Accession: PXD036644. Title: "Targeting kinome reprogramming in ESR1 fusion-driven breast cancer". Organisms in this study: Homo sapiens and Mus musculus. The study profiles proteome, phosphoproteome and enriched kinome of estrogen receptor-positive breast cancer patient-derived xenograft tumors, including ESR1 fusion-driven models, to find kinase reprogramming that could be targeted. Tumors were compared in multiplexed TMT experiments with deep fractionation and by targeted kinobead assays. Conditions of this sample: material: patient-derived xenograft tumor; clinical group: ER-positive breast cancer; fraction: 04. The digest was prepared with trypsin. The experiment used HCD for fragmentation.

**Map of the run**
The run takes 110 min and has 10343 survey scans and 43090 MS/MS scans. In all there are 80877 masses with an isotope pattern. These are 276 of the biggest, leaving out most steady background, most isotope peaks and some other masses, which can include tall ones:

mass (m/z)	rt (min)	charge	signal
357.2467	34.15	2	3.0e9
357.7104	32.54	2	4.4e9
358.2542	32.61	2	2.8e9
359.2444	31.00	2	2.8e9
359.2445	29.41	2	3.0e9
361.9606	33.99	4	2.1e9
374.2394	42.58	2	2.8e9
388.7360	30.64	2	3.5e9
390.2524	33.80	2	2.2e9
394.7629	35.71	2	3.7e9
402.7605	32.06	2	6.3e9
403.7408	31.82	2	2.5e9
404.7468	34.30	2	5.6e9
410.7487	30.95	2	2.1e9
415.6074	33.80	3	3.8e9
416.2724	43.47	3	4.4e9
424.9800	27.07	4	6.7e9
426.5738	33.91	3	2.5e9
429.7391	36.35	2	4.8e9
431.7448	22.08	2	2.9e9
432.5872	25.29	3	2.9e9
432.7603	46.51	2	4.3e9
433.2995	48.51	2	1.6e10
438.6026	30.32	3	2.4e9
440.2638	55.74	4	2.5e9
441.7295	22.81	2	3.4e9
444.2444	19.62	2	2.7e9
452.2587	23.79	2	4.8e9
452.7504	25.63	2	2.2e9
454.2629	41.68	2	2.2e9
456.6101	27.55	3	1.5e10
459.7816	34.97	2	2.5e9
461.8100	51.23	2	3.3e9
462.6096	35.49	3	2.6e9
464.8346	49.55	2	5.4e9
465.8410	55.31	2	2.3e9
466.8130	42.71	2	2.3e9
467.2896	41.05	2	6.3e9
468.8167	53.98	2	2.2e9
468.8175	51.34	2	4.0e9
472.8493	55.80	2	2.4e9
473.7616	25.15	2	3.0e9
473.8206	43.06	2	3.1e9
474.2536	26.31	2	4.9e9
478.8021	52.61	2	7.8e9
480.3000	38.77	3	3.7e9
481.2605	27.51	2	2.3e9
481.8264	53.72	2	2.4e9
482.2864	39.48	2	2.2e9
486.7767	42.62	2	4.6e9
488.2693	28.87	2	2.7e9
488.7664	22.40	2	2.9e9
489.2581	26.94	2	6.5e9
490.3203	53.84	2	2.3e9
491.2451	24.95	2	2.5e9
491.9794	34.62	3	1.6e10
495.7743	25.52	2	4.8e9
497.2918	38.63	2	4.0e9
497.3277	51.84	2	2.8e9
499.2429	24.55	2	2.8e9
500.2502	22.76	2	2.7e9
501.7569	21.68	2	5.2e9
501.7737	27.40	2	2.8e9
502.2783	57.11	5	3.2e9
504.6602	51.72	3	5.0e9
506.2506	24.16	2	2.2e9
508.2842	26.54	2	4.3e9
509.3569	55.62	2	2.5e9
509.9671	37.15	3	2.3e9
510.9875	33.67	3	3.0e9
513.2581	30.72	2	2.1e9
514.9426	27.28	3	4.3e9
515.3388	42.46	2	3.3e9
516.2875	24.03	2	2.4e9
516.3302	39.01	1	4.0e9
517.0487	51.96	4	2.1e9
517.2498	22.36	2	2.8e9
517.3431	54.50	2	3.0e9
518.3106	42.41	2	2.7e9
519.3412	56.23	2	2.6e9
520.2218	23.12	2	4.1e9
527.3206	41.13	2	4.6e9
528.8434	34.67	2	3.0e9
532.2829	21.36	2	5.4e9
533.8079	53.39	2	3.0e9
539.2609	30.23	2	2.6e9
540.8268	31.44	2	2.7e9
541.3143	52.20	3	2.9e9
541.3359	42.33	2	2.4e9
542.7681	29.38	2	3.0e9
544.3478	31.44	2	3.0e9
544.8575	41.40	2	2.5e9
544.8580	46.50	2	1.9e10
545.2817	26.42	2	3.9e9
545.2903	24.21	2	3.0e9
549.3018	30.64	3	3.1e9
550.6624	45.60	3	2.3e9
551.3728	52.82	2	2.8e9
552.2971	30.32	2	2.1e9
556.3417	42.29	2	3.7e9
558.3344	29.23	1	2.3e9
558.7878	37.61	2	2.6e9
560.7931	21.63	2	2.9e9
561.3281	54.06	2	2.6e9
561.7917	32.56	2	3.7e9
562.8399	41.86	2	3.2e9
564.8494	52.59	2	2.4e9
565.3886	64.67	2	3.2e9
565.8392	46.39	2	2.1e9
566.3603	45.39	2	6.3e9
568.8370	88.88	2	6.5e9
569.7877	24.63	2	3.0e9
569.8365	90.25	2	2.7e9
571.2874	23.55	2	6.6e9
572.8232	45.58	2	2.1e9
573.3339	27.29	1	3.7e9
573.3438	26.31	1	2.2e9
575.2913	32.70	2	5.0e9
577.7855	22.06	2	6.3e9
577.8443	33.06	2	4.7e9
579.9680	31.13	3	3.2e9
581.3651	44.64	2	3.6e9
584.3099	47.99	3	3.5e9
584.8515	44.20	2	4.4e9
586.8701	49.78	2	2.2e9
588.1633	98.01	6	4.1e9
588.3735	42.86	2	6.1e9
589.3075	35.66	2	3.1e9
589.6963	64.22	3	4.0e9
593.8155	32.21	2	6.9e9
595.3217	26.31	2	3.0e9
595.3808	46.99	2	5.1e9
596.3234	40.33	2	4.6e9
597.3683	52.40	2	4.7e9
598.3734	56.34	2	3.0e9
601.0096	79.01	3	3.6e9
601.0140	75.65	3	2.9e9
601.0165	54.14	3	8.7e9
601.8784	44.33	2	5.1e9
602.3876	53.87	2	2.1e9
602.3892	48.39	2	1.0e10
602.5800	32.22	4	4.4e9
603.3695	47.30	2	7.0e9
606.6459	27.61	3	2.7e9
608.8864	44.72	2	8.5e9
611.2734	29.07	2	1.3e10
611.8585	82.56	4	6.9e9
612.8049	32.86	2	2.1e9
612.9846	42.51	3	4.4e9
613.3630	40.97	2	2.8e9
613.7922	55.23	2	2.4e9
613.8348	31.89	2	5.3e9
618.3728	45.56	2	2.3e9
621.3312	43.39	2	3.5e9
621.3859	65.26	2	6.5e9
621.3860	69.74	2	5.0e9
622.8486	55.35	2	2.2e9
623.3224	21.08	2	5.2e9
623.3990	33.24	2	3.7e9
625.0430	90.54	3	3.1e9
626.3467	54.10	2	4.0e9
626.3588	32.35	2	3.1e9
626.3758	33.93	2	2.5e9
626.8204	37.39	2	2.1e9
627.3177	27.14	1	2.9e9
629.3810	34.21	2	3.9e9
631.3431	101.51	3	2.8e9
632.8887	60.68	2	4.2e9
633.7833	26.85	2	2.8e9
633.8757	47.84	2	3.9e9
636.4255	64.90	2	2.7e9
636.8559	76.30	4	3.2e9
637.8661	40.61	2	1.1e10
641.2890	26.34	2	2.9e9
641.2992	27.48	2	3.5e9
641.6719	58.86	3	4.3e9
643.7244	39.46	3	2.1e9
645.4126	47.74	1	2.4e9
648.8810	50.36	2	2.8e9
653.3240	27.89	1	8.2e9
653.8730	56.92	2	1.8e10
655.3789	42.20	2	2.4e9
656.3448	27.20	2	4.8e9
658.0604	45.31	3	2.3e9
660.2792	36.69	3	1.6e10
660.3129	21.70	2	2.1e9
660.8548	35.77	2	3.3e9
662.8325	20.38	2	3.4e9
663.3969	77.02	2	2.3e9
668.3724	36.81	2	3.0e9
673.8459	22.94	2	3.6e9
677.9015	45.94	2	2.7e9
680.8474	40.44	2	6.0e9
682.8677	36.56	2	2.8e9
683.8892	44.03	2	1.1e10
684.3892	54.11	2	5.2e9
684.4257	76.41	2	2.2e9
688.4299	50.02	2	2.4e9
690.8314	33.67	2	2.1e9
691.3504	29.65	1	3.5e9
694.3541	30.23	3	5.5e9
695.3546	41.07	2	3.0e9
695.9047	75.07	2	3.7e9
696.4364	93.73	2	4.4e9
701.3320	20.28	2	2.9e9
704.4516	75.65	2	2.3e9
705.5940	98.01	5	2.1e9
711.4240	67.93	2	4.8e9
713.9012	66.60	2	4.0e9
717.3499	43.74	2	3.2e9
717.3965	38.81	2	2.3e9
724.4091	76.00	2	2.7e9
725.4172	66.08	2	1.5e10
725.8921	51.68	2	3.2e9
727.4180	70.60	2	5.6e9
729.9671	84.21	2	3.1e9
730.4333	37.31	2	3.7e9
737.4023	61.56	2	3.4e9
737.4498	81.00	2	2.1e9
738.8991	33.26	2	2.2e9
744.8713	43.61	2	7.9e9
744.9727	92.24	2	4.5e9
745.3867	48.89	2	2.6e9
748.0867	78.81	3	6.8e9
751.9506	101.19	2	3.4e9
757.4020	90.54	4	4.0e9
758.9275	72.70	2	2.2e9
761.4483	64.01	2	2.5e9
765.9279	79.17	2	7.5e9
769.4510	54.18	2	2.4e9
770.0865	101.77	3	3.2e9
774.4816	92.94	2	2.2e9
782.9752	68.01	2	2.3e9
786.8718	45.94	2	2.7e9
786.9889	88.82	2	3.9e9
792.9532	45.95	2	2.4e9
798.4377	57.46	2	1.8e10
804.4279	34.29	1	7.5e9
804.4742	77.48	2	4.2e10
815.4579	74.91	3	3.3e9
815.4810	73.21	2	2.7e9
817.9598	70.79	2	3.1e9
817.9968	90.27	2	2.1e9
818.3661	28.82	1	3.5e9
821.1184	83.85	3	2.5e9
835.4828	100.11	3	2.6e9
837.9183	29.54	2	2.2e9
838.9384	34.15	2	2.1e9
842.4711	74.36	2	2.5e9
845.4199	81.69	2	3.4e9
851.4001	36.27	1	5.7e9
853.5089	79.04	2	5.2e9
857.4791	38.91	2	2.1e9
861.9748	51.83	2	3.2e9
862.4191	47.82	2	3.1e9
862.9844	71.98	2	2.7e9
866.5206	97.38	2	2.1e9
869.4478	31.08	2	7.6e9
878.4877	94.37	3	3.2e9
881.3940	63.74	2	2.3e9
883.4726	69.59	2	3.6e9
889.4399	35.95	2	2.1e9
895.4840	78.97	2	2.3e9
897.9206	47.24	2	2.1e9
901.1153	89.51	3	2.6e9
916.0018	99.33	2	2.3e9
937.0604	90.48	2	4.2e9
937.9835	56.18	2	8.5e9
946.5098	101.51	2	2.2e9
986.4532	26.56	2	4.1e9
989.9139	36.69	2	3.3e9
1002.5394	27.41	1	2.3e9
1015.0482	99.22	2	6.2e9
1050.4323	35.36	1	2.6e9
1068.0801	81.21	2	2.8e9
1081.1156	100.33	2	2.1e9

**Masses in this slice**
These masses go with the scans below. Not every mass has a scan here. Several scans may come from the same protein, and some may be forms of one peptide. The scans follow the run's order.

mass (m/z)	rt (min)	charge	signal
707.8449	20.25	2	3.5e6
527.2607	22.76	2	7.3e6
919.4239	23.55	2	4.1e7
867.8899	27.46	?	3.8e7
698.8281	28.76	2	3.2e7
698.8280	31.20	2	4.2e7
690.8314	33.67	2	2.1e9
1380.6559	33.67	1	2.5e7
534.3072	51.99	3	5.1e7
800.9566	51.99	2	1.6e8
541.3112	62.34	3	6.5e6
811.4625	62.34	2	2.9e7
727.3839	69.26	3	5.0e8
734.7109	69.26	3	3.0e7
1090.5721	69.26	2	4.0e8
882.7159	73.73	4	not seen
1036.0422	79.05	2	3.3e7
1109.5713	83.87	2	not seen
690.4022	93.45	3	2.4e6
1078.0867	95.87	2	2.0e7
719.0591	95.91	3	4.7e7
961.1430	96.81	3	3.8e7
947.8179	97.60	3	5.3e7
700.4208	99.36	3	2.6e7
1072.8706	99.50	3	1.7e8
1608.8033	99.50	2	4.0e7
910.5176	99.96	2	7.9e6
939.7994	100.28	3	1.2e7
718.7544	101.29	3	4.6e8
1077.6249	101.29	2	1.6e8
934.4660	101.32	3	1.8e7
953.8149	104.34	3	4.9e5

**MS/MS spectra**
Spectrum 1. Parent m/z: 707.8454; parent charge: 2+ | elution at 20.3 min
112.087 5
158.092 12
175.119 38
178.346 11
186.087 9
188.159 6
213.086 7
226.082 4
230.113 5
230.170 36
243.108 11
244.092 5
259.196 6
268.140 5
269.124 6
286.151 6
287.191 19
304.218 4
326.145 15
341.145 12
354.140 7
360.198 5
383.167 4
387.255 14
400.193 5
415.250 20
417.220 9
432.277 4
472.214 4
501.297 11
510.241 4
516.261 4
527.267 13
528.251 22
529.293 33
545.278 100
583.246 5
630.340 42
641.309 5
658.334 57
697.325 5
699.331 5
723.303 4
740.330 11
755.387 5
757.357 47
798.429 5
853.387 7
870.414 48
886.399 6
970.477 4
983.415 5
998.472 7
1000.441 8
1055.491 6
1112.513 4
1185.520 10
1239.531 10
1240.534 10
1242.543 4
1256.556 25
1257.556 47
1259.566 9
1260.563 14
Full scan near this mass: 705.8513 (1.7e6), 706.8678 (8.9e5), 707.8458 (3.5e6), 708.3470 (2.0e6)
Putative IDs:
1. [TMT6plex]-GQNEPDQGGQR (confidence 0.99)
Explained peaks:
112.087 R-17 immonium
158.092 y1-17
175.119 y1
186.087 internal QG
213.086 internal PD
226.082 internal NE-18
230.170 whole tag
243.108 internal QN
244.092 internal NE
259.196 a1
286.151 y2-17
287.191 b1
341.145 internal NEP
360.198 y3
387.255 a2
400.193 y4-17
415.250 b2
417.220 y4
501.297 a3
528.251 y5-17
529.293 b3
545.278 y5
583.246 internal PDQGGQ
630.340 a4
641.309 b4-17
658.334 b4
699.331 parent-17^2+
740.330 y7-17
755.387 b5
757.357 y7
853.387 b6-17
870.414 b6
886.399 y8
970.477 a7
983.415 y9-17
998.472 b7
1000.441 y9
1055.491 b8
1112.513 b9

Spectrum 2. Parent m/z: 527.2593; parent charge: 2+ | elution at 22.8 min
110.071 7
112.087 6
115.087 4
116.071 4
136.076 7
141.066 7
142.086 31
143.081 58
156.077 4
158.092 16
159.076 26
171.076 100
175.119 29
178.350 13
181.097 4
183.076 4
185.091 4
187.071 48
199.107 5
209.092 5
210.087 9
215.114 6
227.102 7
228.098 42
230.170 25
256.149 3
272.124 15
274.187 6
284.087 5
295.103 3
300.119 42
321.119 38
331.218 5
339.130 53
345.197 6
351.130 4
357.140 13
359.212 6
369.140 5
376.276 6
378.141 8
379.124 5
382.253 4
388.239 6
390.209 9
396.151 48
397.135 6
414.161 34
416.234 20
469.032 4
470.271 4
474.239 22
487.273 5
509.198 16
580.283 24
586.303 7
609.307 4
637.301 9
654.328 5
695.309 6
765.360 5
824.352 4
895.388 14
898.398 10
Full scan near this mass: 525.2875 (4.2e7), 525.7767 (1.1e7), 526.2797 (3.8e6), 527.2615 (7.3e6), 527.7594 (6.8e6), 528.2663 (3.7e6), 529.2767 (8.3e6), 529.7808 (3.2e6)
Putative IDs:
1. [TMT6plex]-EDYQGGR (confidence 0.70)
Explained peaks:
112.087 R-17 immonium
136.076 Y immonium
158.092 y1-17
175.119 y1
215.114 y2-17
230.170 whole tag
331.218 a1
359.212 b1
474.239 b2
580.283 y5
609.307 a3
637.301 b3
695.309 y6
765.360 b4

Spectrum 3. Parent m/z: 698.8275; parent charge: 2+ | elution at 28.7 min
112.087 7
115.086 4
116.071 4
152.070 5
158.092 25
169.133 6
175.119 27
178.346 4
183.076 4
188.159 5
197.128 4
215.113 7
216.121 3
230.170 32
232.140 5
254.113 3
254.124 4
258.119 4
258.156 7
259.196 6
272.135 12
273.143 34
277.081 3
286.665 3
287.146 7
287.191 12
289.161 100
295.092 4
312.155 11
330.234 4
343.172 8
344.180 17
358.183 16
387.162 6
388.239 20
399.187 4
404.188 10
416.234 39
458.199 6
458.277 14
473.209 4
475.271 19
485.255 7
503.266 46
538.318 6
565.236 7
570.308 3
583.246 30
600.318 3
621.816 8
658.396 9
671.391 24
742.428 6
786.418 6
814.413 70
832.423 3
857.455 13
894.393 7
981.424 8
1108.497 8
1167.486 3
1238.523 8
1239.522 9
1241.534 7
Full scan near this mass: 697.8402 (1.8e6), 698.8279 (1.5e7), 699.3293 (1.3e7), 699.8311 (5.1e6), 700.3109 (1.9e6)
Putative IDs: unidentified

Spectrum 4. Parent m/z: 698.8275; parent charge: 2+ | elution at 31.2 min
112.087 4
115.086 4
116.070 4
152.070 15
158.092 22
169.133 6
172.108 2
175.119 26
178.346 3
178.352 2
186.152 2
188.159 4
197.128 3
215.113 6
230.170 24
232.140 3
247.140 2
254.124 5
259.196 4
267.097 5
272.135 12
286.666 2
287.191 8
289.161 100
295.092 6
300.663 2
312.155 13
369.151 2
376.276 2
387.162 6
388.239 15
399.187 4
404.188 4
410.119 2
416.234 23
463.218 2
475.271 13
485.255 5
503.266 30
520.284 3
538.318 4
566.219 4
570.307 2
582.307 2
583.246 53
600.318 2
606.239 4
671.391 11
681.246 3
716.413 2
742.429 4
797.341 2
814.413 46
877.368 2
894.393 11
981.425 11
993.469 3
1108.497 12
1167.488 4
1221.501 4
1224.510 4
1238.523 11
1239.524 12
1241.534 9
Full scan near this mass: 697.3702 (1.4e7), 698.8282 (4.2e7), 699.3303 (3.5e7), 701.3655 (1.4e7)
Putative IDs: none found

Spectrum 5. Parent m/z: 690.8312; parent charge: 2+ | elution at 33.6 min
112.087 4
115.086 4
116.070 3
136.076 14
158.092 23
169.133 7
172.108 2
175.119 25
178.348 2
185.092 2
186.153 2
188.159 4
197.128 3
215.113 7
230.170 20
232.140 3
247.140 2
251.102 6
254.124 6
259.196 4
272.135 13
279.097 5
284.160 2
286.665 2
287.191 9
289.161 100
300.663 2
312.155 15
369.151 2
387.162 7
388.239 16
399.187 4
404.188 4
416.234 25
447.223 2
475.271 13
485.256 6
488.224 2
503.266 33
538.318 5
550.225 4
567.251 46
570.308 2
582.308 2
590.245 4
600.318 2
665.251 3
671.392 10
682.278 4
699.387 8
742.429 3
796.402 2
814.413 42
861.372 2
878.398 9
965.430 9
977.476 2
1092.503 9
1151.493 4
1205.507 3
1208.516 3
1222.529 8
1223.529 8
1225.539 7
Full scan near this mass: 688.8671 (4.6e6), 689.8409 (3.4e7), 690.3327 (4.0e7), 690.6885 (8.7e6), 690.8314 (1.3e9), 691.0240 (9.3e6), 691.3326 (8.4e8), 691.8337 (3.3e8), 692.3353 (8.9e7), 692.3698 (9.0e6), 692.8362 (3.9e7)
Putative IDs:
1. [TMT6plex]-GESPVDYDGGR (confidence 0.99)
Explained peaks:
112.087 R-17 immonium
136.076 Y immonium
158.092 y1-17
169.133 internal PV-28
175.119 y1
185.092 internal SP
197.128 internal PV
215.113 y2-17
230.170 whole tag
232.140 y2
251.102 internal DY-28
259.196 a1
272.135 y3-17
279.097 internal DY
284.160 internal SPV
287.191 b1
289.161 y3
312.155 internal PVD
387.162 y4-17
388.239 a2
399.187 internal SPVD
404.188 y4
416.234 b2
475.271 a3
485.256 b3-18
503.266 b3
550.225 y5-17
567.251 y5
582.308 b4-18
590.245 internal PVDYD
600.318 b4
665.251 y6-17
671.392 a5
682.278 y6
699.387 b5
796.402 b6-18
814.413 b6
861.372 y8-17
878.398 y8
965.430 y9
977.476 b7
1092.503 b8

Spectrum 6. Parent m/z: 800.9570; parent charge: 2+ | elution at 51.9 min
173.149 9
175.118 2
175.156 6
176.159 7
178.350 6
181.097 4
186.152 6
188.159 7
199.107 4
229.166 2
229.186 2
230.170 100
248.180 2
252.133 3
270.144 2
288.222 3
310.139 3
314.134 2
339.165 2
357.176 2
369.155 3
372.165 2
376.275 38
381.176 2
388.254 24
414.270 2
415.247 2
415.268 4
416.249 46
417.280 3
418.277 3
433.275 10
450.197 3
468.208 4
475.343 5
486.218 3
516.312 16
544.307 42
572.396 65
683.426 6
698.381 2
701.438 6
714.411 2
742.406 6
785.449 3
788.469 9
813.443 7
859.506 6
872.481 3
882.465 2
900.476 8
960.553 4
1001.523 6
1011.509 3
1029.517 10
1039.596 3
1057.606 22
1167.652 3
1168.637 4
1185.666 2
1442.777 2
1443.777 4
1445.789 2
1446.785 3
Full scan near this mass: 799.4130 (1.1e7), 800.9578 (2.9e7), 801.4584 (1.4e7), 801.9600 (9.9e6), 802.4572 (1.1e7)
Putative IDs:
1. [TMT6plex]-WQPTASEPVK[TMT6plex] (confidence 0.99)
Explained peaks:
181.097 internal PT-18
199.107 internal PT
230.170 whole tag
252.133 internal PTA-18
270.144 internal PTA
314.134 internal SEP
357.176 internal PTAS
376.275 y1
388.254 a1
416.249 b1
475.343 y2
486.218 internal PTASE
516.312 a2
544.307 b2
572.396 y3
683.426 y4-18
701.438 y4
714.411 a4
742.406 b4
785.449 a5
788.469 y5
813.443 b5
859.506 y6
872.481 a6
882.465 b6-18
900.476 b6
960.553 y7
1001.523 a7
1011.509 b7-18
1029.517 b7
1039.596 y8-18
1057.606 y8
1167.652 y9-18
1168.637 y9-17
1185.666 y9

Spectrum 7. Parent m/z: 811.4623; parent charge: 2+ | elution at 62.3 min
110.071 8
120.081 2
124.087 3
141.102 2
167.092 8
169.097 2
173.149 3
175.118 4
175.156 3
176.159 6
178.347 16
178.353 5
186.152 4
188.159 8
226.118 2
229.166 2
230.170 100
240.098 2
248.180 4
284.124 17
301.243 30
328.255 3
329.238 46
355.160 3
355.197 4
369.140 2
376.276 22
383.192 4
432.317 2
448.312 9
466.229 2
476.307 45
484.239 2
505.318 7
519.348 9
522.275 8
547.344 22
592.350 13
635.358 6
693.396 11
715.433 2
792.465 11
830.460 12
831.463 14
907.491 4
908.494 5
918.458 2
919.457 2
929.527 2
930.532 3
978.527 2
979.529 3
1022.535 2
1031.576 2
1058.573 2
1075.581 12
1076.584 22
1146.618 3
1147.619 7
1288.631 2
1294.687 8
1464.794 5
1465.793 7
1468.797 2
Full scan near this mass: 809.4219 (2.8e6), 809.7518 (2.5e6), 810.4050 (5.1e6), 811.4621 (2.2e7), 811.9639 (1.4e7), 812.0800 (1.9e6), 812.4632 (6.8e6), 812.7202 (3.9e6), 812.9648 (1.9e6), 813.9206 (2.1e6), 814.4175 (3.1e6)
Putative IDs:
1. [TMT6plex]-VFAPADVTSEK[TMT6plex] (confidence 0.99)
Explained peaks:
120.081 F immonium
141.102 internal AP-28
169.097 internal AP
230.170 whole tag
284.124 internal PAD
301.243 a1
329.238 b1
355.160 internal APAD
376.276 y1
383.192 internal PADV
448.312 a2
476.307 b2
484.239 internal PADVT
505.318 y2
519.348 a3
547.344 b3
592.350 y3
693.396 y4
715.433 b5
792.465 y5
830.460 b6
907.491 y6
929.527 b7
978.527 y7
1075.581 y8
1146.618 y9

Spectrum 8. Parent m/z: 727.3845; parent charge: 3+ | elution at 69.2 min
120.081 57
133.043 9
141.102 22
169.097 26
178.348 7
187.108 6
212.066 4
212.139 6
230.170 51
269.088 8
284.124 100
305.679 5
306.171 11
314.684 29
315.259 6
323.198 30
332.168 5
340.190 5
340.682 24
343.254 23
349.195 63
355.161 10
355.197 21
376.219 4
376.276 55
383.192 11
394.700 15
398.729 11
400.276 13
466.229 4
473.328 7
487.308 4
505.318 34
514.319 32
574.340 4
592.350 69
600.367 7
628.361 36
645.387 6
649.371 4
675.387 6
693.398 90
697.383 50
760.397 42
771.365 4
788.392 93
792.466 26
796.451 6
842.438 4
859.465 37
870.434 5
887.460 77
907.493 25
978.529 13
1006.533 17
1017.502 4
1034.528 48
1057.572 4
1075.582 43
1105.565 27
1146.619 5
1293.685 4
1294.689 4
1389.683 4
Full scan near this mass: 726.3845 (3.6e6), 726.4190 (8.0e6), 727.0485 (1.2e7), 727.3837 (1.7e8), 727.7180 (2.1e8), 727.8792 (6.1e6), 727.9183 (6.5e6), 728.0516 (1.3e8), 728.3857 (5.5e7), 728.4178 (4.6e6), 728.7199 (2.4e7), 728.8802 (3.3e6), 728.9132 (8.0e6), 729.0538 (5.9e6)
Compared with scan 7, this peptide measures about 558.22 Da heavier. Recurring here: scan 7's y2, y3, y4, y5, y6, y7, y8 and y9. Moved by the same mass: scan 7's b1 to 887.460 (b6 here), b2 to 1034.528 (b7 here), b3 to 1105.565 (b8 here).
Putative IDs:
1. [TMT6plex]-LGNNC[Carbamidomethyl]VFAPADVTSEK[TMT6plex] (confidence 0.99)
Explained peaks:
120.081 F immonium
133.043 C(cam) immonium
141.102 internal AP-28
169.097 internal AP
230.170 whole tag
284.124 internal PAD
315.259 a1
343.254 b1
355.161 internal APAD
376.276 y1
383.192 internal PADV
400.276 b2
487.308 y2-18
505.318 y2
514.319 b3
574.340 y3-18
592.350 y3
600.367 a4
628.361 b4
675.387 y4-18
693.398 y4
760.397 a5
771.365 b5-17
788.392 b5
792.466 y5
859.465 a6
870.434 b6-17
887.460 b6
907.493 y6
978.529 y7
1006.533 a7
1017.502 b7-17
1034.528 b7
1057.572 y8-18
1075.582 y8
1105.565 b8
1146.619 y9
1293.685 y10
1294.689 y10 13C

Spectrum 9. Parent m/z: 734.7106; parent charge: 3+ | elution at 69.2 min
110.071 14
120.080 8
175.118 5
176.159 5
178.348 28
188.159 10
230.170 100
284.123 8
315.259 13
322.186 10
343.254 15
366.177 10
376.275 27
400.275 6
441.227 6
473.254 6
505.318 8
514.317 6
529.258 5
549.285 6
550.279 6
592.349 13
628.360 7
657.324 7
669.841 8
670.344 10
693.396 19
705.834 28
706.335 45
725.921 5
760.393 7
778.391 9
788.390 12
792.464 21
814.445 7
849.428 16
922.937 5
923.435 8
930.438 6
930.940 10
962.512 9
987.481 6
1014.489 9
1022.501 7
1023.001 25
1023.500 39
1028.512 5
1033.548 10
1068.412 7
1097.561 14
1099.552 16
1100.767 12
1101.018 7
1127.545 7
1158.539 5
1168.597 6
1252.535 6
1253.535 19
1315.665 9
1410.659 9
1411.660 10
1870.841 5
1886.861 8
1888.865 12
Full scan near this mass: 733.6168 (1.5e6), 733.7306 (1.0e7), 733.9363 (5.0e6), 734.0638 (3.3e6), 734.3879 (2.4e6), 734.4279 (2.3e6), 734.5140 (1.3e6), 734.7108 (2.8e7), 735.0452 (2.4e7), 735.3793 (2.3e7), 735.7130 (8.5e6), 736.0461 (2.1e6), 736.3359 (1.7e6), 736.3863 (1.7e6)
Against scan 8, the neutral mass is about 21.98 Da heavier. Recurring here: scan 8's b3, b4, b5, y1, y2, y3, y4 and y5. Moved by the same mass: scan 8's y8 to 1097.561, y9 to 1168.597, y10 to 1315.665.
Putative IDs:
1. [TMT6plex]-LGNNC[Carbamidomethyl]VFAPADVTSEK[TMT6plex] and a sodium ion in place of a proton (+21.982 Da), position not fixed by the fragments (confidence 0.90)
Explained peaks:
120.080 F immonium
230.170 whole tag
315.259 a1
343.254 b1
376.275 y1
400.275 b2
505.318 y2
514.317 b3
549.285 y8^2+
592.349 y3
628.360 b4
693.396 y4
760.393 a5
788.390 b5
792.464 y5
930.438 y15^2+
930.940 y15^2+ 13C
1097.561 y8
1168.597 y9
1315.665 y10
1410.659 b11
1411.660 b11 13C

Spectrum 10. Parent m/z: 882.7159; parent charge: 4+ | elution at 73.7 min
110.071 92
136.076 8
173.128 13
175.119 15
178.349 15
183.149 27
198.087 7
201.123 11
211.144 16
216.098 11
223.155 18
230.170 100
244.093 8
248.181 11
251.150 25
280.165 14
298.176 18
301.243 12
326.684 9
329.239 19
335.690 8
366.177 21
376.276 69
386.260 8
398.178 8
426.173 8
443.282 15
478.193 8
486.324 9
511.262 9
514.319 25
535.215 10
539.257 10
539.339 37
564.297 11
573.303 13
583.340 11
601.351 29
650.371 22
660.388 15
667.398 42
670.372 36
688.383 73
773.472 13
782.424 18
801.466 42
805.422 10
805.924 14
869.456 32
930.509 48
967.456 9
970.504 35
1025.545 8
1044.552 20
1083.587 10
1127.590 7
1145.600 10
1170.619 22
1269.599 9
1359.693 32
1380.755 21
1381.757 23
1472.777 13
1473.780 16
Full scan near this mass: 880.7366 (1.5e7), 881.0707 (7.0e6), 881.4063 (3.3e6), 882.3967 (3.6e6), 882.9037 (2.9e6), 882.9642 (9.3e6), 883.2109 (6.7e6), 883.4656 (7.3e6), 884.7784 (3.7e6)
Putative IDs:
1. [TMT6plex]-VGGASSLENTVDLHISNSHPLSLTSDQYK[TMT6plex] (confidence 0.99)
Explained peaks:
110.071 H immonium
136.076 Y immonium
173.128 internal SL-28
183.149 internal PL-28
198.087 internal NT-18
201.123 internal SL
211.144 internal PL
216.098 internal NT
223.155 internal LH-28
230.170 whole tag
244.093 internal EN
251.150 internal LH
280.165 internal PLS-18
298.176 internal PLS
301.243 a1
329.239 b1
366.177 internal DLH
376.276 y1
386.260 b2
426.173 internal SNSH
443.282 b3
486.324 a4
514.319 b4
539.339 y2
583.340 b5-18
601.351 b5
650.371 y3-17
660.388 a6
667.398 y3
670.372 b6-18
688.383 b6
773.472 a7
782.424 y4
801.466 b7
805.422 b14^2+
805.924 b14^2+ 13C
869.456 y5
930.509 b8
970.504 y6
1044.552 b9
1083.587 y7
1127.590 b10-18
1145.600 b10
1170.619 y8
1359.693 b12
1380.755 y10
1381.757 y10 13C
1472.777 b13
1473.780 b13 13C

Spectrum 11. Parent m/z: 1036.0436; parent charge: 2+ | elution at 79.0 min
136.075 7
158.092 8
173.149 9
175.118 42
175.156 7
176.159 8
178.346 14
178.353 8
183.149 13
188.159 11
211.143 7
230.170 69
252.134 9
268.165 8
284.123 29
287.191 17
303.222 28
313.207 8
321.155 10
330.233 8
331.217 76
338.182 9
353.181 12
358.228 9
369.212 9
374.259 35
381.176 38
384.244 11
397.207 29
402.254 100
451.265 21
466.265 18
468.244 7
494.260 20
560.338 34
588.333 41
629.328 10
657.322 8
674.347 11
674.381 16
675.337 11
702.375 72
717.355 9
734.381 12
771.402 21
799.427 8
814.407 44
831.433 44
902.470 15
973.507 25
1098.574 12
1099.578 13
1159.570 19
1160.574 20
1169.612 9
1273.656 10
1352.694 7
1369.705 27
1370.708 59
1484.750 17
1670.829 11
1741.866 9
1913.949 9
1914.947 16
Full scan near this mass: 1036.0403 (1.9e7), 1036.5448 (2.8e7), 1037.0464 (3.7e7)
Putative IDs:
1. [TMT6plex]-TAWNPLGEAAPPGELYR (confidence 0.99)
Explained peaks:
136.075 Y immonium
158.092 y1-17
175.118 y1
183.149 internal PL-28
211.143 internal PL
230.170 whole tag
252.134 internal PPG
268.165 internal PLG
284.123 internal PGE
303.222 a1
321.155 y2-17
331.217 b1
338.182 y2
374.259 a2
381.176 internal PPGE
384.244 b2-18
397.207 internal PLGE
402.254 b2
451.265 y3
468.244 internal PLGEA
494.260 internal PPGEL
560.338 a3
588.333 b3
657.322 internal PPGELY
674.381 a4
702.375 b4
717.355 y6-17
734.381 y6
799.427 b5
814.407 y7-17
831.433 y7
902.470 y8
973.507 y9
1098.574 b8
1099.578 b8 13C
1159.570 y11
1160.574 y11 13C
1169.612 b9
1369.705 y13

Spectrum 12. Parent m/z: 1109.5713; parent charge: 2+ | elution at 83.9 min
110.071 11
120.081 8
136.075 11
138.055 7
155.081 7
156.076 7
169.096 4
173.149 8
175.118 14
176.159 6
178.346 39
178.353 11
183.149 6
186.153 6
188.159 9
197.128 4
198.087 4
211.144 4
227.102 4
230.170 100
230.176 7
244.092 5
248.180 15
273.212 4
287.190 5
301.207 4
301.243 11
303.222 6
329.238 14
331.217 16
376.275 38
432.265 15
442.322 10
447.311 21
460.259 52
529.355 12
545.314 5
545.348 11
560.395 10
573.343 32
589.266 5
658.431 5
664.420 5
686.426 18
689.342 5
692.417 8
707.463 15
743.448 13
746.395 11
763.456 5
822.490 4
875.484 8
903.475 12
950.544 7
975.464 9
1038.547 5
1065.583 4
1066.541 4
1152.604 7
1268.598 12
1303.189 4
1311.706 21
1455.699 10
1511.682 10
Putative IDs:
1. [TMT6plex]-TELLGC[Carbamidomethyl]YSDQDFLAK[TMT6plex] (confidence 0.99)
Explained peaks:
120.081 F immonium
136.075 Y immonium
230.170 whole tag
244.092 internal DQ
303.222 a1
331.217 b1
376.275 y1
432.265 a2
447.311 y2
460.259 b2
545.348 a3
560.395 y3
573.343 b3
658.431 a4
686.426 b4
707.463 y4
743.448 b5
822.490 y5
875.484 a6
903.475 b6
950.544 y6
1038.547 a7
1065.583 y7
1066.541 b7
1152.604 y8
1268.598 b9
1511.682 b11
Apparently also in the isolation window: [TMT6plex]-VLSYAPGPLDNDMQQLAR (2+), giving y1 175.118, b2 442.322, b3 529.355, b4 692.417, y6 746.395, b5 763.456, y8 975.464

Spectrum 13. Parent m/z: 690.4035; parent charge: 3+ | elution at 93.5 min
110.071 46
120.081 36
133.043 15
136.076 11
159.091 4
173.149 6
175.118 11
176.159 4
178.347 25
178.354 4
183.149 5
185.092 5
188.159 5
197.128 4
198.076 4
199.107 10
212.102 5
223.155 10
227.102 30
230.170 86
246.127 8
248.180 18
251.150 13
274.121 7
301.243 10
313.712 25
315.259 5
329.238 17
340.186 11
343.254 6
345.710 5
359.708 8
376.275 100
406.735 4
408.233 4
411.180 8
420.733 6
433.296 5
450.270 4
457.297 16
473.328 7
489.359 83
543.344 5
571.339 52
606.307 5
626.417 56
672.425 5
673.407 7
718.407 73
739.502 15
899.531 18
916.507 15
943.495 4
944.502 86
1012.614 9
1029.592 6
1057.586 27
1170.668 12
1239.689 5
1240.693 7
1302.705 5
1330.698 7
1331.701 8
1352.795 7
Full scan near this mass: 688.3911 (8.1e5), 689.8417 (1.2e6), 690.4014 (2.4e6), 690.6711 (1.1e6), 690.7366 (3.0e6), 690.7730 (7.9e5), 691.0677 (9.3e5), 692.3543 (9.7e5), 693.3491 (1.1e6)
Putative IDs:
1. [TMT6plex]-VQNFPEILC[Carbamidomethyl]IHLK[TMT6plex] (confidence 0.99)
Explained peaks:
110.071 H immonium
120.081 F immonium
133.043 C(cam) immonium
199.107 internal PE-28
223.155 internal IH-28
227.102 internal PE
230.170 whole tag
246.127 internal LC[Carbamidomethyl]-28
251.150 internal IH
274.121 internal LC[Carbamidomethyl]
301.243 a1
313.712 y3^2+
329.238 b1
340.186 internal PEI
376.275 y1
411.180 internal C[Carbamidomethyl]IH
450.270 y5^2+
457.297 b2
489.359 y2
543.344 a3
571.339 b3
626.417 y3
718.407 b4
739.502 y4
899.531 y5
916.507 a6
944.502 b6
1012.614 y6
1029.592 a7
1057.586 b7
1170.668 b8
1302.705 a9
1330.698 b9
1331.701 b9 13C

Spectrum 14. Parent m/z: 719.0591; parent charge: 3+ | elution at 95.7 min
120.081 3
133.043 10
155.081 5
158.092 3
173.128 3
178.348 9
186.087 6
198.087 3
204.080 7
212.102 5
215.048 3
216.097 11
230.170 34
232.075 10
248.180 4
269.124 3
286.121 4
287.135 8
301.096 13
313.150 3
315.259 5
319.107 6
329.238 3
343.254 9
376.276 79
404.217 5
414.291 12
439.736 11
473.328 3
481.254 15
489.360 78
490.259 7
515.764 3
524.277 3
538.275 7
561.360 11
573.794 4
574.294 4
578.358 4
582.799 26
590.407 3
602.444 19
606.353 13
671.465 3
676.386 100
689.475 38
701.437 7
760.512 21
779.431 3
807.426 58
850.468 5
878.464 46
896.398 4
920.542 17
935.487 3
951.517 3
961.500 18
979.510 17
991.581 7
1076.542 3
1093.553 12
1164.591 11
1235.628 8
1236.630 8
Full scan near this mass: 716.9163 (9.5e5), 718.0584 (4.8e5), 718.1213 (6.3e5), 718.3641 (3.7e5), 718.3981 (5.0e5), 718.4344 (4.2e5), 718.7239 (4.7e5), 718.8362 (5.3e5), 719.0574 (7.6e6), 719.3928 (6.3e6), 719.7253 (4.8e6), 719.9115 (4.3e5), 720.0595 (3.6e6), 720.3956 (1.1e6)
Putative IDs:
1. [TMT6plex]-LAFDMATNAAC[Carbamidomethyl]ASLLK[TMT6plex] (confidence 0.99)
Explained peaks:
120.081 F immonium
133.043 C(cam) immonium
158.092 internal NA-28
186.087 internal NA
198.087 internal TN-18
204.080 internal AC[Carbamidomethyl]-28
216.097 internal TN
230.170 whole tag
232.075 internal AC[Carbamidomethyl]
269.124 internal ATN-18
287.135 internal ATN
301.096 internal C[Carbamidomethyl]AS-18
315.259 a1
319.107 internal C[Carbamidomethyl]AS
343.254 b1
376.276 y1
414.291 b2
489.360 y2
561.360 b3
602.444 y3
671.465 y4-18
676.386 b4
689.475 y4
760.512 y5
779.431 a5
807.426 b5
850.468 a6
878.464 b6
920.542 y6
951.517 a7
961.500 b7-18
979.510 b7
991.581 y7
1093.553 b8
1164.591 b9
1235.628 b10
1236.630 b10 13C

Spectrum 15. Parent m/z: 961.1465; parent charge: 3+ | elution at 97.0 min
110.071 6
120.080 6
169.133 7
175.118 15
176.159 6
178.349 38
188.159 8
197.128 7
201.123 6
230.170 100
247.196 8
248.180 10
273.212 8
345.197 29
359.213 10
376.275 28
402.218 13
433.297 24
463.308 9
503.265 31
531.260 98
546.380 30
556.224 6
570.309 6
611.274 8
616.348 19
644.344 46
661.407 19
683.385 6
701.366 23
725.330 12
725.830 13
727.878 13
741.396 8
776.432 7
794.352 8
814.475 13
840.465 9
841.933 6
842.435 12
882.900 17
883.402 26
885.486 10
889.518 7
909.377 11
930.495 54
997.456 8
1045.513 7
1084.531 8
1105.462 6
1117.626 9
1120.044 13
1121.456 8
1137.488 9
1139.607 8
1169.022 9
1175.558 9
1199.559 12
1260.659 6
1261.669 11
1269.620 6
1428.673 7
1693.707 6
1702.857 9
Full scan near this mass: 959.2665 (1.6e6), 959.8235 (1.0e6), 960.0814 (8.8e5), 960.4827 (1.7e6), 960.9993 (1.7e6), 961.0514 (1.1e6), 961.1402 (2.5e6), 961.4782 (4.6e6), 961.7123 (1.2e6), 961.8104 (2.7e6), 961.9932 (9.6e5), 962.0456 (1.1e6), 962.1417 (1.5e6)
Putative IDs:
1. [TMT6plex]-DGELPVEDDIDLSDVELDDLGK[TMT6plex] + a sodium ion in place of a proton (+21.982 Da) (site open) (confidence 0.90)
Explained peaks:
230.170 whole tag
345.197 b1
376.275 y1
402.218 b2
433.297 y2
503.265 a3
531.260 b3
546.380 y3
556.224 internal PVEDD
570.309 y8^2+
616.348 a4
644.344 b4
661.407 y4
727.878 y11^2+
741.396 b5
776.432 y5
840.465 b6
841.933 y13^2+
842.435 y13^2+ 13C
889.518 y6
1084.531 b8
1139.607 y8
1199.559 b9

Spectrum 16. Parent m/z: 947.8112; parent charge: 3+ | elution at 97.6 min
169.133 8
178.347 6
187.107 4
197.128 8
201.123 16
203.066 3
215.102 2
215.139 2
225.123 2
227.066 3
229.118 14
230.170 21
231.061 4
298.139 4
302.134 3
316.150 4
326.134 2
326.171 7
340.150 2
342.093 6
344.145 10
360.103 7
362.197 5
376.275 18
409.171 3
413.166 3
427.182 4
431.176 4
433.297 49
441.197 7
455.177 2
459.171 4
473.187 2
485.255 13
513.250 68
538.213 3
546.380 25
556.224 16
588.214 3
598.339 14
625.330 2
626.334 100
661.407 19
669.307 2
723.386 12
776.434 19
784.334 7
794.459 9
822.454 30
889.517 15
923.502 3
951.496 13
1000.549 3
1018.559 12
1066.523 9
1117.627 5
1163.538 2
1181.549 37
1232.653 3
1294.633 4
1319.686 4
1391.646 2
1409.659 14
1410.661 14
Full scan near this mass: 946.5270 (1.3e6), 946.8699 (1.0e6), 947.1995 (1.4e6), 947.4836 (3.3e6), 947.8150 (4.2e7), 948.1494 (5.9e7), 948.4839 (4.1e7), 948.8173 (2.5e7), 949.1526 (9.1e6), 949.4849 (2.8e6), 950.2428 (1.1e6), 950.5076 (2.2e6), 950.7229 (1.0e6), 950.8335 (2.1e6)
Relative to scan 15, the neutral mass is about 40.01 Da lighter. Recurring here: scan 15's y1, y2, y3, y4, y5 and y6.
Putative IDs:
1. [TMT6plex]-D[Dehydrated]GELPVEDDIDLSDVELDDLGK[TMT6plex] (confidence 0.80)
2. [TMT6plex]-DGE[Dehydrated]LPVEDDIDLSDVELDDLGK[TMT6plex] (confidence 0.05)
Localization is not certain.
Explained peaks under the best match:
169.133 internal PV-28
187.107 internal DV-28
197.128 internal PV
201.123 internal LS
203.066 internal SD
215.102 internal DV
229.118 internal VE
230.170 whole tag
231.061 internal DD
298.139 internal DLS-18
302.134 internal SDV
316.150 internal DLS
326.134 internal VED-18
326.171 internal PVE
342.093 internal EDD-18
344.145 internal VED
360.103 internal EDD
376.275 y1
431.176 internal DLSD
433.297 y2
441.197 internal PVED
459.171 internal VEDD
473.187 internal EDDI
485.255 a3
513.250 b3
546.380 y3
556.224 internal PVEDD
598.339 a4
626.334 b4
661.407 y4
669.307 internal PVEDDI
723.386 b5
776.434 y5
794.459 a6
822.454 b6
889.517 y6
923.502 a7
951.496 b7
1000.549 y7-18
1018.559 y7
1066.523 b8
1117.627 y8
1163.538 b9-18
1181.549 b9
1232.653 y9
1294.633 b10
1319.686 y10
1391.646 b11-18
1409.659 b11
1410.661 b11 13C

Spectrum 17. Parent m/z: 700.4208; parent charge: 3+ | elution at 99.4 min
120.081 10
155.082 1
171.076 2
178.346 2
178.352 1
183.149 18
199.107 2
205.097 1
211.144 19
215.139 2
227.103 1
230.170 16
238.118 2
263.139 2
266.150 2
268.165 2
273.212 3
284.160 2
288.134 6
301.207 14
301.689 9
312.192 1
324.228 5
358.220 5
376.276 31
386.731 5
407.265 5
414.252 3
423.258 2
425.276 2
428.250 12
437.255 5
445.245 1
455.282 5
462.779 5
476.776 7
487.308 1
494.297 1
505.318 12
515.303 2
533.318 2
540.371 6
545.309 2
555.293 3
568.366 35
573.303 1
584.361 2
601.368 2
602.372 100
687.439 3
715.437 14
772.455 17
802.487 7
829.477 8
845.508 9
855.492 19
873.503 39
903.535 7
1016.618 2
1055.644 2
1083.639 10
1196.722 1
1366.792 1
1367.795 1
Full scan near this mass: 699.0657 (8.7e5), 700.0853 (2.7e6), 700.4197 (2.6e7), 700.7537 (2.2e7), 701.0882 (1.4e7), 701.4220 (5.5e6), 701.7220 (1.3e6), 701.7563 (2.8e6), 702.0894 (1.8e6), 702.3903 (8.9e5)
Putative IDs:
1. [TMT6plex]-APGLFGTPLLTSLPEK[TMT6plex] (confidence 0.99)
Explained peaks:
120.081 F immonium
155.082 internal PG
183.149 internal PL-28
199.107 internal TP
205.097 internal FG
211.144 internal PL
215.139 internal LT
227.103 internal PE
230.170 whole tag
268.165 internal PGL
273.212 a1
301.207 b1
301.689 y3^2+
312.192 internal TPL
324.228 internal PLL
376.276 y1
425.276 internal TPLL
455.282 b3
487.308 y2-18
505.318 y2
540.371 a4
568.366 b4
573.303 internal PGLFGT
584.361 y3-18
602.372 y3
687.439 a5
715.437 b5
772.455 b6
802.487 y5
845.508 a7
855.492 b7-18
873.503 b7
903.535 y6
1016.618 y7
1055.644 a9
1083.639 b9
1196.722 b10
1366.792 b12-18
1367.795 y11-17

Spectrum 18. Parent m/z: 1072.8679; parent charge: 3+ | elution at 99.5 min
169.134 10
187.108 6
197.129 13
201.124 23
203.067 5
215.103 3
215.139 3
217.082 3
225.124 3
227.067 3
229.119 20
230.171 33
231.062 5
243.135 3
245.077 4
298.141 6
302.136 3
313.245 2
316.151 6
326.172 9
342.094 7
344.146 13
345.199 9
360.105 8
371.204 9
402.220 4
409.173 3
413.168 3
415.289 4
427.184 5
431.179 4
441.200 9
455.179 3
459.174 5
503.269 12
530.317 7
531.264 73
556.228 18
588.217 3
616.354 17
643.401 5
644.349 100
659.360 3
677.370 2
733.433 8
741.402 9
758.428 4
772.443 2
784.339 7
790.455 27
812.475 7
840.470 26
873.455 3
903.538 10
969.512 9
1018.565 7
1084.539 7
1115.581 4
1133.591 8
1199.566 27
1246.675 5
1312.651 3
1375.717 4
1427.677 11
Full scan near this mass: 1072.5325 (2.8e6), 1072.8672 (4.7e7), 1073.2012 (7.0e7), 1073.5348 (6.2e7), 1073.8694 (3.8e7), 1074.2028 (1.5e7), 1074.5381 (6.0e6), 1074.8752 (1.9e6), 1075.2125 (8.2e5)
Compared with scan 15, the neutral mass is about 335.16 Da heavier. Shared peaks include scan 15's b1, b2, b3, b4, b5, b6, b8 and b9.
Putative IDs:
1. [TMT6plex]-DGELPVEDDIDLSDVELDDLGK[TMT6plex]DEL (confidence 0.99)
Explained peaks:
169.134 internal PV-28
187.108 internal DV-28
197.129 internal PV
201.124 internal LS
203.067 internal SD
215.103 internal DV
217.082 internal ED-28
227.067 internal ED-18
229.119 internal VE
230.171 whole tag
231.062 internal DD
243.135 y2-18
245.077 internal ED
298.141 internal DLS-18
302.136 internal SDV
316.151 internal DLS
326.172 internal PVE
342.094 internal EDD-18
344.146 internal VED
345.199 b1
360.105 internal EDD
402.220 b2
415.289 internal GK[TMT6plex]
431.179 internal DLSD
441.200 internal PVED
459.174 internal VEDD
503.269 a3
530.317 internal GK[TMT6plex]D
531.264 b3
556.228 internal PVEDD
616.354 a4
643.401 internal DLGK[TMT6plex]
644.349 b4
659.360 internal GK[TMT6plex]DE
733.433 y4
741.402 b5
772.443 y5-18
790.455 y5
812.475 a6
840.470 b6
903.538 y6
969.512 b7
1018.565 y7
1084.539 b8
1115.581 y8-18
1133.591 y8
1199.566 b9
1246.675 y9
1312.651 b10
1375.717 y10
1427.677 b11

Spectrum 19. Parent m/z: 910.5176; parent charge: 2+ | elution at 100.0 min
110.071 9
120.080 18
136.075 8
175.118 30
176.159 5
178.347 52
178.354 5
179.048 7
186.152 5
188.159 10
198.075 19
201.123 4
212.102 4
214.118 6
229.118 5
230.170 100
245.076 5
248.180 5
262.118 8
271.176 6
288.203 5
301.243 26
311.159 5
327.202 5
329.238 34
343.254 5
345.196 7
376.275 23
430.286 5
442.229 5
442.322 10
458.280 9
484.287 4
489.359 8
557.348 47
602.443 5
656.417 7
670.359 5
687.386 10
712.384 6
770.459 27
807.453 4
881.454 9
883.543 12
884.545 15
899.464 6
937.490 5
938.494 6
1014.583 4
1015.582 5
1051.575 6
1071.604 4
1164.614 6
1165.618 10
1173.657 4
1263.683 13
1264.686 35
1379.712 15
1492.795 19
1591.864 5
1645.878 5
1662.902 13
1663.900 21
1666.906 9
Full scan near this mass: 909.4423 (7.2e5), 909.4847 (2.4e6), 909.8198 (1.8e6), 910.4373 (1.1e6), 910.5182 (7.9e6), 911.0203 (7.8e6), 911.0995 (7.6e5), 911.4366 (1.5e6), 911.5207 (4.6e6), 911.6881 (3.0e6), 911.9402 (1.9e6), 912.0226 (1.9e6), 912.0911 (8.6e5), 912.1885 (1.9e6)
Putative IDs:
1. [TMT6plex]-VLDVNLMGTFNVIR (confidence 0.99)
Explained peaks:
120.080 F immonium
175.118 y1
230.170 whole tag
271.176 y2-17
288.203 y2
301.243 a1
327.202 internal VNL
329.238 b1
442.229 internal LDVN
442.322 b2
484.287 y4-17
557.348 b3
656.417 b4
770.459 b5
883.543 b6
937.490 y8
1014.583 b7
1071.604 b8
1164.614 y10
1263.683 y11

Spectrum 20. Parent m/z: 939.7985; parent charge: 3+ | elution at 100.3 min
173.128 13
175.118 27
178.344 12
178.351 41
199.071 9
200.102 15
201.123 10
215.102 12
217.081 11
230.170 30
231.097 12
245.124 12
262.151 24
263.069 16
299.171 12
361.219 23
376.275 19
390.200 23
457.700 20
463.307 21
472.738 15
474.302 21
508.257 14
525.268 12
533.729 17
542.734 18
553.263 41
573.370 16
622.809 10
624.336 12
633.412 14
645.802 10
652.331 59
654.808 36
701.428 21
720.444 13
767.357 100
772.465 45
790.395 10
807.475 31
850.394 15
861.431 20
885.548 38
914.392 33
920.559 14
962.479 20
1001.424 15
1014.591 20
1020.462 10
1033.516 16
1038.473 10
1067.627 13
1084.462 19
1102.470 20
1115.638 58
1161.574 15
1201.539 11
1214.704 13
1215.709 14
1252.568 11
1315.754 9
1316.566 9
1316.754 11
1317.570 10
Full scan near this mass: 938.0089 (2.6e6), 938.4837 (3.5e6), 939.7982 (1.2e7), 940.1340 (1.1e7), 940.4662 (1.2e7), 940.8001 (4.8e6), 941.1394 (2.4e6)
Putative IDs:
1. [TMT6plex]-C[Carbamidomethyl]YVDM[Oxidation]STVDADTVTELAQVIVSR (confidence 0.99)
Explained peaks:
173.128 internal TV-28
175.118 y1
199.071 internal DT-18
200.102 internal AQ
201.123 internal TV
215.102 internal VD
217.081 internal DT
230.170 whole tag
231.097 internal TE
245.124 y2-17
262.151 y2
263.069 internal DM[Oxidation]
299.171 internal AQV
361.219 y3
390.200 b1
474.302 y4
525.268 a2
553.263 b2
573.370 y5
624.336 a3
652.331 b3
701.428 y6
767.357 b4
772.465 y7
850.394 b5-64
885.548 y8
914.392 b5
1001.424 b6
1014.591 y9
1038.473 b7-64
1084.462 b7-18
1102.470 b7
1115.638 y10
1201.539 b8
1214.704 y11
1215.709 y11 13C
1252.568 b9-64
1315.754 y12
1316.566 b9
1316.754 y12 13C
1317.570 b9 13C

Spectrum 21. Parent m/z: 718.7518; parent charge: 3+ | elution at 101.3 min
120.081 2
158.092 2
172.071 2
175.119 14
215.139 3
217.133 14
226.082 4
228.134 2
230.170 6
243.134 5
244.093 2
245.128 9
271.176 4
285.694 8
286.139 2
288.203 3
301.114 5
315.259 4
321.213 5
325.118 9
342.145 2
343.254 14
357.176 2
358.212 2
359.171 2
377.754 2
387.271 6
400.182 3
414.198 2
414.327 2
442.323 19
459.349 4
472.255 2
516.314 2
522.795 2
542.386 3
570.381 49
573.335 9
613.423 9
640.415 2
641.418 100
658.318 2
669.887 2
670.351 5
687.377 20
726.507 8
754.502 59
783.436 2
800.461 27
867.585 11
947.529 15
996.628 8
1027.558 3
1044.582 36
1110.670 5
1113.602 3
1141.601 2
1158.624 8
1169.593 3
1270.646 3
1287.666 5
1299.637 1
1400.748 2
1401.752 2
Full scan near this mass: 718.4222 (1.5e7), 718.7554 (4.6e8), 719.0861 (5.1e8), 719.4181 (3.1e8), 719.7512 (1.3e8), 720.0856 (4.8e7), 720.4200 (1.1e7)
Putative IDs:
1. [TMT6plex]-LVQAIIENPFLNGEVIR (confidence 0.99)
Explained peaks:
120.081 F immonium
158.092 y1-17
172.071 internal NG
175.119 y1
215.139 internal IE-28
217.133 internal PF-28
226.082 internal EN-18
228.134 internal VQ
230.170 whole tag
243.134 internal IE
244.093 internal EN
245.128 internal PF
271.176 y2-17
286.139 internal GEV
288.203 y2
301.114 internal NGE
315.259 a1
343.254 b1
357.176 internal IEN
358.212 internal PFL
359.171 internal NPF
387.271 y3
400.182 internal NGEV
414.198 internal LNGE
414.327 a2
442.323 b2
472.255 internal NPFL
516.314 y4
522.795 y9^2+
542.386 a3
570.381 b3
573.335 y5
613.423 a4
641.418 b4
658.318 internal PFLNGE
670.351 y6-17
687.377 y6
726.507 a5
754.502 b5
783.436 y7-17
800.461 y7
867.585 b6
947.529 y8
996.628 b7
1027.558 y9-17
1044.582 y9
1110.670 b8
1141.601 y10-17
1158.624 y10
1270.646 y11-17
1287.666 y11
1400.748 y12
1401.752 y12 13C

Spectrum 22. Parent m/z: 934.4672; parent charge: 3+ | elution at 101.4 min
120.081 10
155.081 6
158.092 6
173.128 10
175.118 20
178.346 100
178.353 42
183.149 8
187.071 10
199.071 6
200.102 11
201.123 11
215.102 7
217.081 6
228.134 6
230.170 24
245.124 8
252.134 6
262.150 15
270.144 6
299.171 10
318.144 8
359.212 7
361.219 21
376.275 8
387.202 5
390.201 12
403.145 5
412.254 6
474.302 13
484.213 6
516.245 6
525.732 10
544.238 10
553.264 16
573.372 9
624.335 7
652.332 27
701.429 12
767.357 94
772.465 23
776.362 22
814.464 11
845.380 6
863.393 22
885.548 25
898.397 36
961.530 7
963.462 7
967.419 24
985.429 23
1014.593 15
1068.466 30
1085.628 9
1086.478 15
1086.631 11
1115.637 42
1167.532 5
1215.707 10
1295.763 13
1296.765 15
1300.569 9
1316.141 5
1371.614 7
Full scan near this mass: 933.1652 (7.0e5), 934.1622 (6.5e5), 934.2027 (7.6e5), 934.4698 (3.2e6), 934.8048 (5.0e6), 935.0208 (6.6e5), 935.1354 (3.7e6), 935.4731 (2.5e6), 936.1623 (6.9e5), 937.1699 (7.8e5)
Relative to scan 20, this peptide measures about 15.99 Da lighter. Shared peaks include that scan's y3, y4, y5, y6, y7, y8, y9 and y10. Shifted by that mass: that scan's b5 to 898.397, b6 to 985.429, b7 to 1086.478, b9 to 1300.569.
Putative IDs:
1. [TMT6plex]-C[Carbamidomethyl]YVDMSTVDADTVTELAQVIVSR (confidence 0.99)
Explained peaks:
158.092 y1-17
173.128 internal TV-28
175.118 y1
187.071 internal DA
199.071 internal DT-18
200.102 internal AQ
201.123 internal TV
215.102 internal VD
217.081 internal DT
228.134 internal QV
230.170 whole tag
245.124 y2-17
262.150 y2
299.171 internal AQV
361.219 y3
390.201 b1
403.145 internal DADT
412.254 internal LAQV
474.302 y4
553.264 b2
573.372 y5
624.335 a3
652.332 b3
701.429 y6
767.357 b4
772.465 y7
885.548 y8
898.397 b5
967.419 b6-18
985.429 b6
1014.593 y9
1068.466 b7-18
1086.478 b7
1115.637 y10
1167.532 b8-18
1300.569 b9
1371.614 b10

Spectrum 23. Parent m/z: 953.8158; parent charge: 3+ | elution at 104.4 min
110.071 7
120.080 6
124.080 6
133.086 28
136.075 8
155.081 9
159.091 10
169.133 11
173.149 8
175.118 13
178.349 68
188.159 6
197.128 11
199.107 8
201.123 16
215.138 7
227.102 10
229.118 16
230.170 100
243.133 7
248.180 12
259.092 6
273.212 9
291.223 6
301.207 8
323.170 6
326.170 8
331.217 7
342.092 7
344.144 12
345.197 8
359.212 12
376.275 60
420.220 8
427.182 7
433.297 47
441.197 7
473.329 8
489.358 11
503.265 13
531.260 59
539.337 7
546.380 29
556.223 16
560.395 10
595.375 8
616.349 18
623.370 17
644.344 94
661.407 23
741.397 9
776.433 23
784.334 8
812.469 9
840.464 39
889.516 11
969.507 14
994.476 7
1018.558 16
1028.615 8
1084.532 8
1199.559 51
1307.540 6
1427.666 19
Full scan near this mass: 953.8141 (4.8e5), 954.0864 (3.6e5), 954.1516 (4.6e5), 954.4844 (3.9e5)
Against scan 15, this peptide measures about 21.99 Da lighter. Shared peaks include scan 15's b8, b9, y1, y2, y3, y4, y5 and y6.
Putative IDs:
1. [TMT6plex]-DGELPVEDDIDLSDVELDDLGK[TMT6plex] (confidence 0.99)
Explained peaks:
169.133 internal PV-28
197.128 internal PV
201.123 internal LS
215.138 internal EL-28
229.118 internal VE
230.170 whole tag
243.133 internal EL
326.170 internal PVE
344.144 internal VED
345.197 b1
376.275 y1
433.297 y2
441.197 internal PVED
503.265 a3
531.260 b3
546.380 y3
556.223 internal PVEDD
616.349 a4
644.344 b4
661.407 y4
741.397 b5
776.433 y5
812.469 a6
840.464 b6
889.516 y6
969.507 b7
1018.558 y7
1084.532 b8
1199.559 b9
1427.666 b11

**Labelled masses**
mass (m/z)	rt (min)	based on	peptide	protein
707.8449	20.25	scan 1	[TMT6plex]-GQNEPDQGGQR	HSD17B10
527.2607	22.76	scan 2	[TMT6plex]-EDYQGGR (uncertain)	PDIA6, if the peptide is right
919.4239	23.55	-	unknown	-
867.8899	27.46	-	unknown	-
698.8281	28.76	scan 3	unknown	-
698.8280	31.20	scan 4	unknown	-
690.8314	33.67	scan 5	[TMT6plex]-GESPVDYDGGR	PDIA6
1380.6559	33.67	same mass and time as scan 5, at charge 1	[TMT6plex]-GESPVDYDGGR	PDIA6
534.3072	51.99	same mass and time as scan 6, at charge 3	[TMT6plex]-WQPTASEPVK[TMT6plex]	GLYR1
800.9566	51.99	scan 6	[TMT6plex]-WQPTASEPVK[TMT6plex]	GLYR1
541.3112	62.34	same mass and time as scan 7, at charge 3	[TMT6plex]-VFAPADVTSEK[TMT6plex]	HSD17B10
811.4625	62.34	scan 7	[TMT6plex]-VFAPADVTSEK[TMT6plex]	HSD17B10
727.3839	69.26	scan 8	[TMT6plex]-LGNNC[Carbamidomethyl]VFAPADVTSEK[TMT6plex]	HSD17B10
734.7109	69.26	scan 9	[TMT6plex]-LGNNC[Carbamidomethyl]VFAPADVTSEK[TMT6plex] + a sodium ion in place of a proton (+21.982 Da) (site open)	HSD17B10
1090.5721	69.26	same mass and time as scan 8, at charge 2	[TMT6plex]-LGNNC[Carbamidomethyl]VFAPADVTSEK[TMT6plex]	HSD17B10
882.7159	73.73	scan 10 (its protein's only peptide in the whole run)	[TMT6plex]-VGGASSLENTVDLHISNSHPLSLTSDQYK[TMT6plex]	IRF3 (rests on one peptide)
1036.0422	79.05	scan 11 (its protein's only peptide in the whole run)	[TMT6plex]-TAWNPLGEAAPPGELYR	HIRIP3 (rests on one peptide)
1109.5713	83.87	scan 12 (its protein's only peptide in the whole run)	[TMT6plex]-TELLGC[Carbamidomethyl]YSDQDFLAK[TMT6plex]	MIGA2 (rests on one peptide)
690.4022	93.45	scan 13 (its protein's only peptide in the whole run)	[TMT6plex]-VQNFPEILC[Carbamidomethyl]IHLK[TMT6plex]	USP33 (rests on one peptide)
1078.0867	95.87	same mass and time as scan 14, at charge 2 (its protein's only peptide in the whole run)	[TMT6plex]-LAFDMATNAAC[Carbamidomethyl]ASLLK[TMT6plex]	OSTF1 (rests on one peptide)
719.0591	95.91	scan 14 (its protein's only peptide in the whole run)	[TMT6plex]-LAFDMATNAAC[Carbamidomethyl]ASLLK[TMT6plex]	OSTF1 (rests on one peptide)
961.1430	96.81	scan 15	[TMT6plex]-DGELPVEDDIDLSDVELDDLGK[TMT6plex] + a sodium ion in place of a proton (+21.982 Da) (site open)	PDIA6
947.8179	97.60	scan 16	[TMT6plex]-D[Dehydrated]GELPVEDDIDLSDVELDDLGK[TMT6plex] (site uncertain)	PDIA6
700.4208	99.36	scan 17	[TMT6plex]-APGLFGTPLLTSLPEK[TMT6plex]	HSD17B10
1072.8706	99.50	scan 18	[TMT6plex]-DGELPVEDDIDLSDVELDDLGK[TMT6plex]DEL	PDIA6
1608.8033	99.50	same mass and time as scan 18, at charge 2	[TMT6plex]-DGELPVEDDIDLSDVELDDLGK[TMT6plex]DEL	PDIA6
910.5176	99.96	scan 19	[TMT6plex]-VLDVNLMGTFNVIR	HSD17B10
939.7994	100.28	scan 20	[TMT6plex]-C[Carbamidomethyl]YVDM[Oxidation]STVDADTVTELAQVIVSR	GLYR1
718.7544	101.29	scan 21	[TMT6plex]-LVQAIIENPFLNGEVIR	HSD17B10
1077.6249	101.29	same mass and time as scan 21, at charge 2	[TMT6plex]-LVQAIIENPFLNGEVIR	HSD17B10
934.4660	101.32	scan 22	[TMT6plex]-C[Carbamidomethyl]YVDMSTVDADTVTELAQVIVSR	GLYR1
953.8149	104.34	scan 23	[TMT6plex]-DGELPVEDDIDLSDVELDDLGK[TMT6plex]	PDIA6

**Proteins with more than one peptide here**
- Scans 1, 7, 8, 9, 17, 19 and 21: 6 peptides of 3-hydroxyacyl-CoA dehydrogenase type-2 (HSD17B10, Q99714, Homo sapiens). These scans cover residues 54-69, 117-130, 137-147, 197-212 and 236-252 of its 261 residues.
- Scans 5, 15, 16, 18 and 23: 3 peptides of Protein disulfide-isomerase A6 (PDIA6, Q15084, Homo sapiens). These scans cover residues 246-256 and 416-440 of its 440 residues. Scan 2 may belong here too.
- Scans 6, 20 and 22: 2 peptides of Cytokine-like nuclear factor N-PAC (GLYR1, Q49A26, Homo sapiens). These scans cover residues 202-211 and 356-378 of its 553 residues.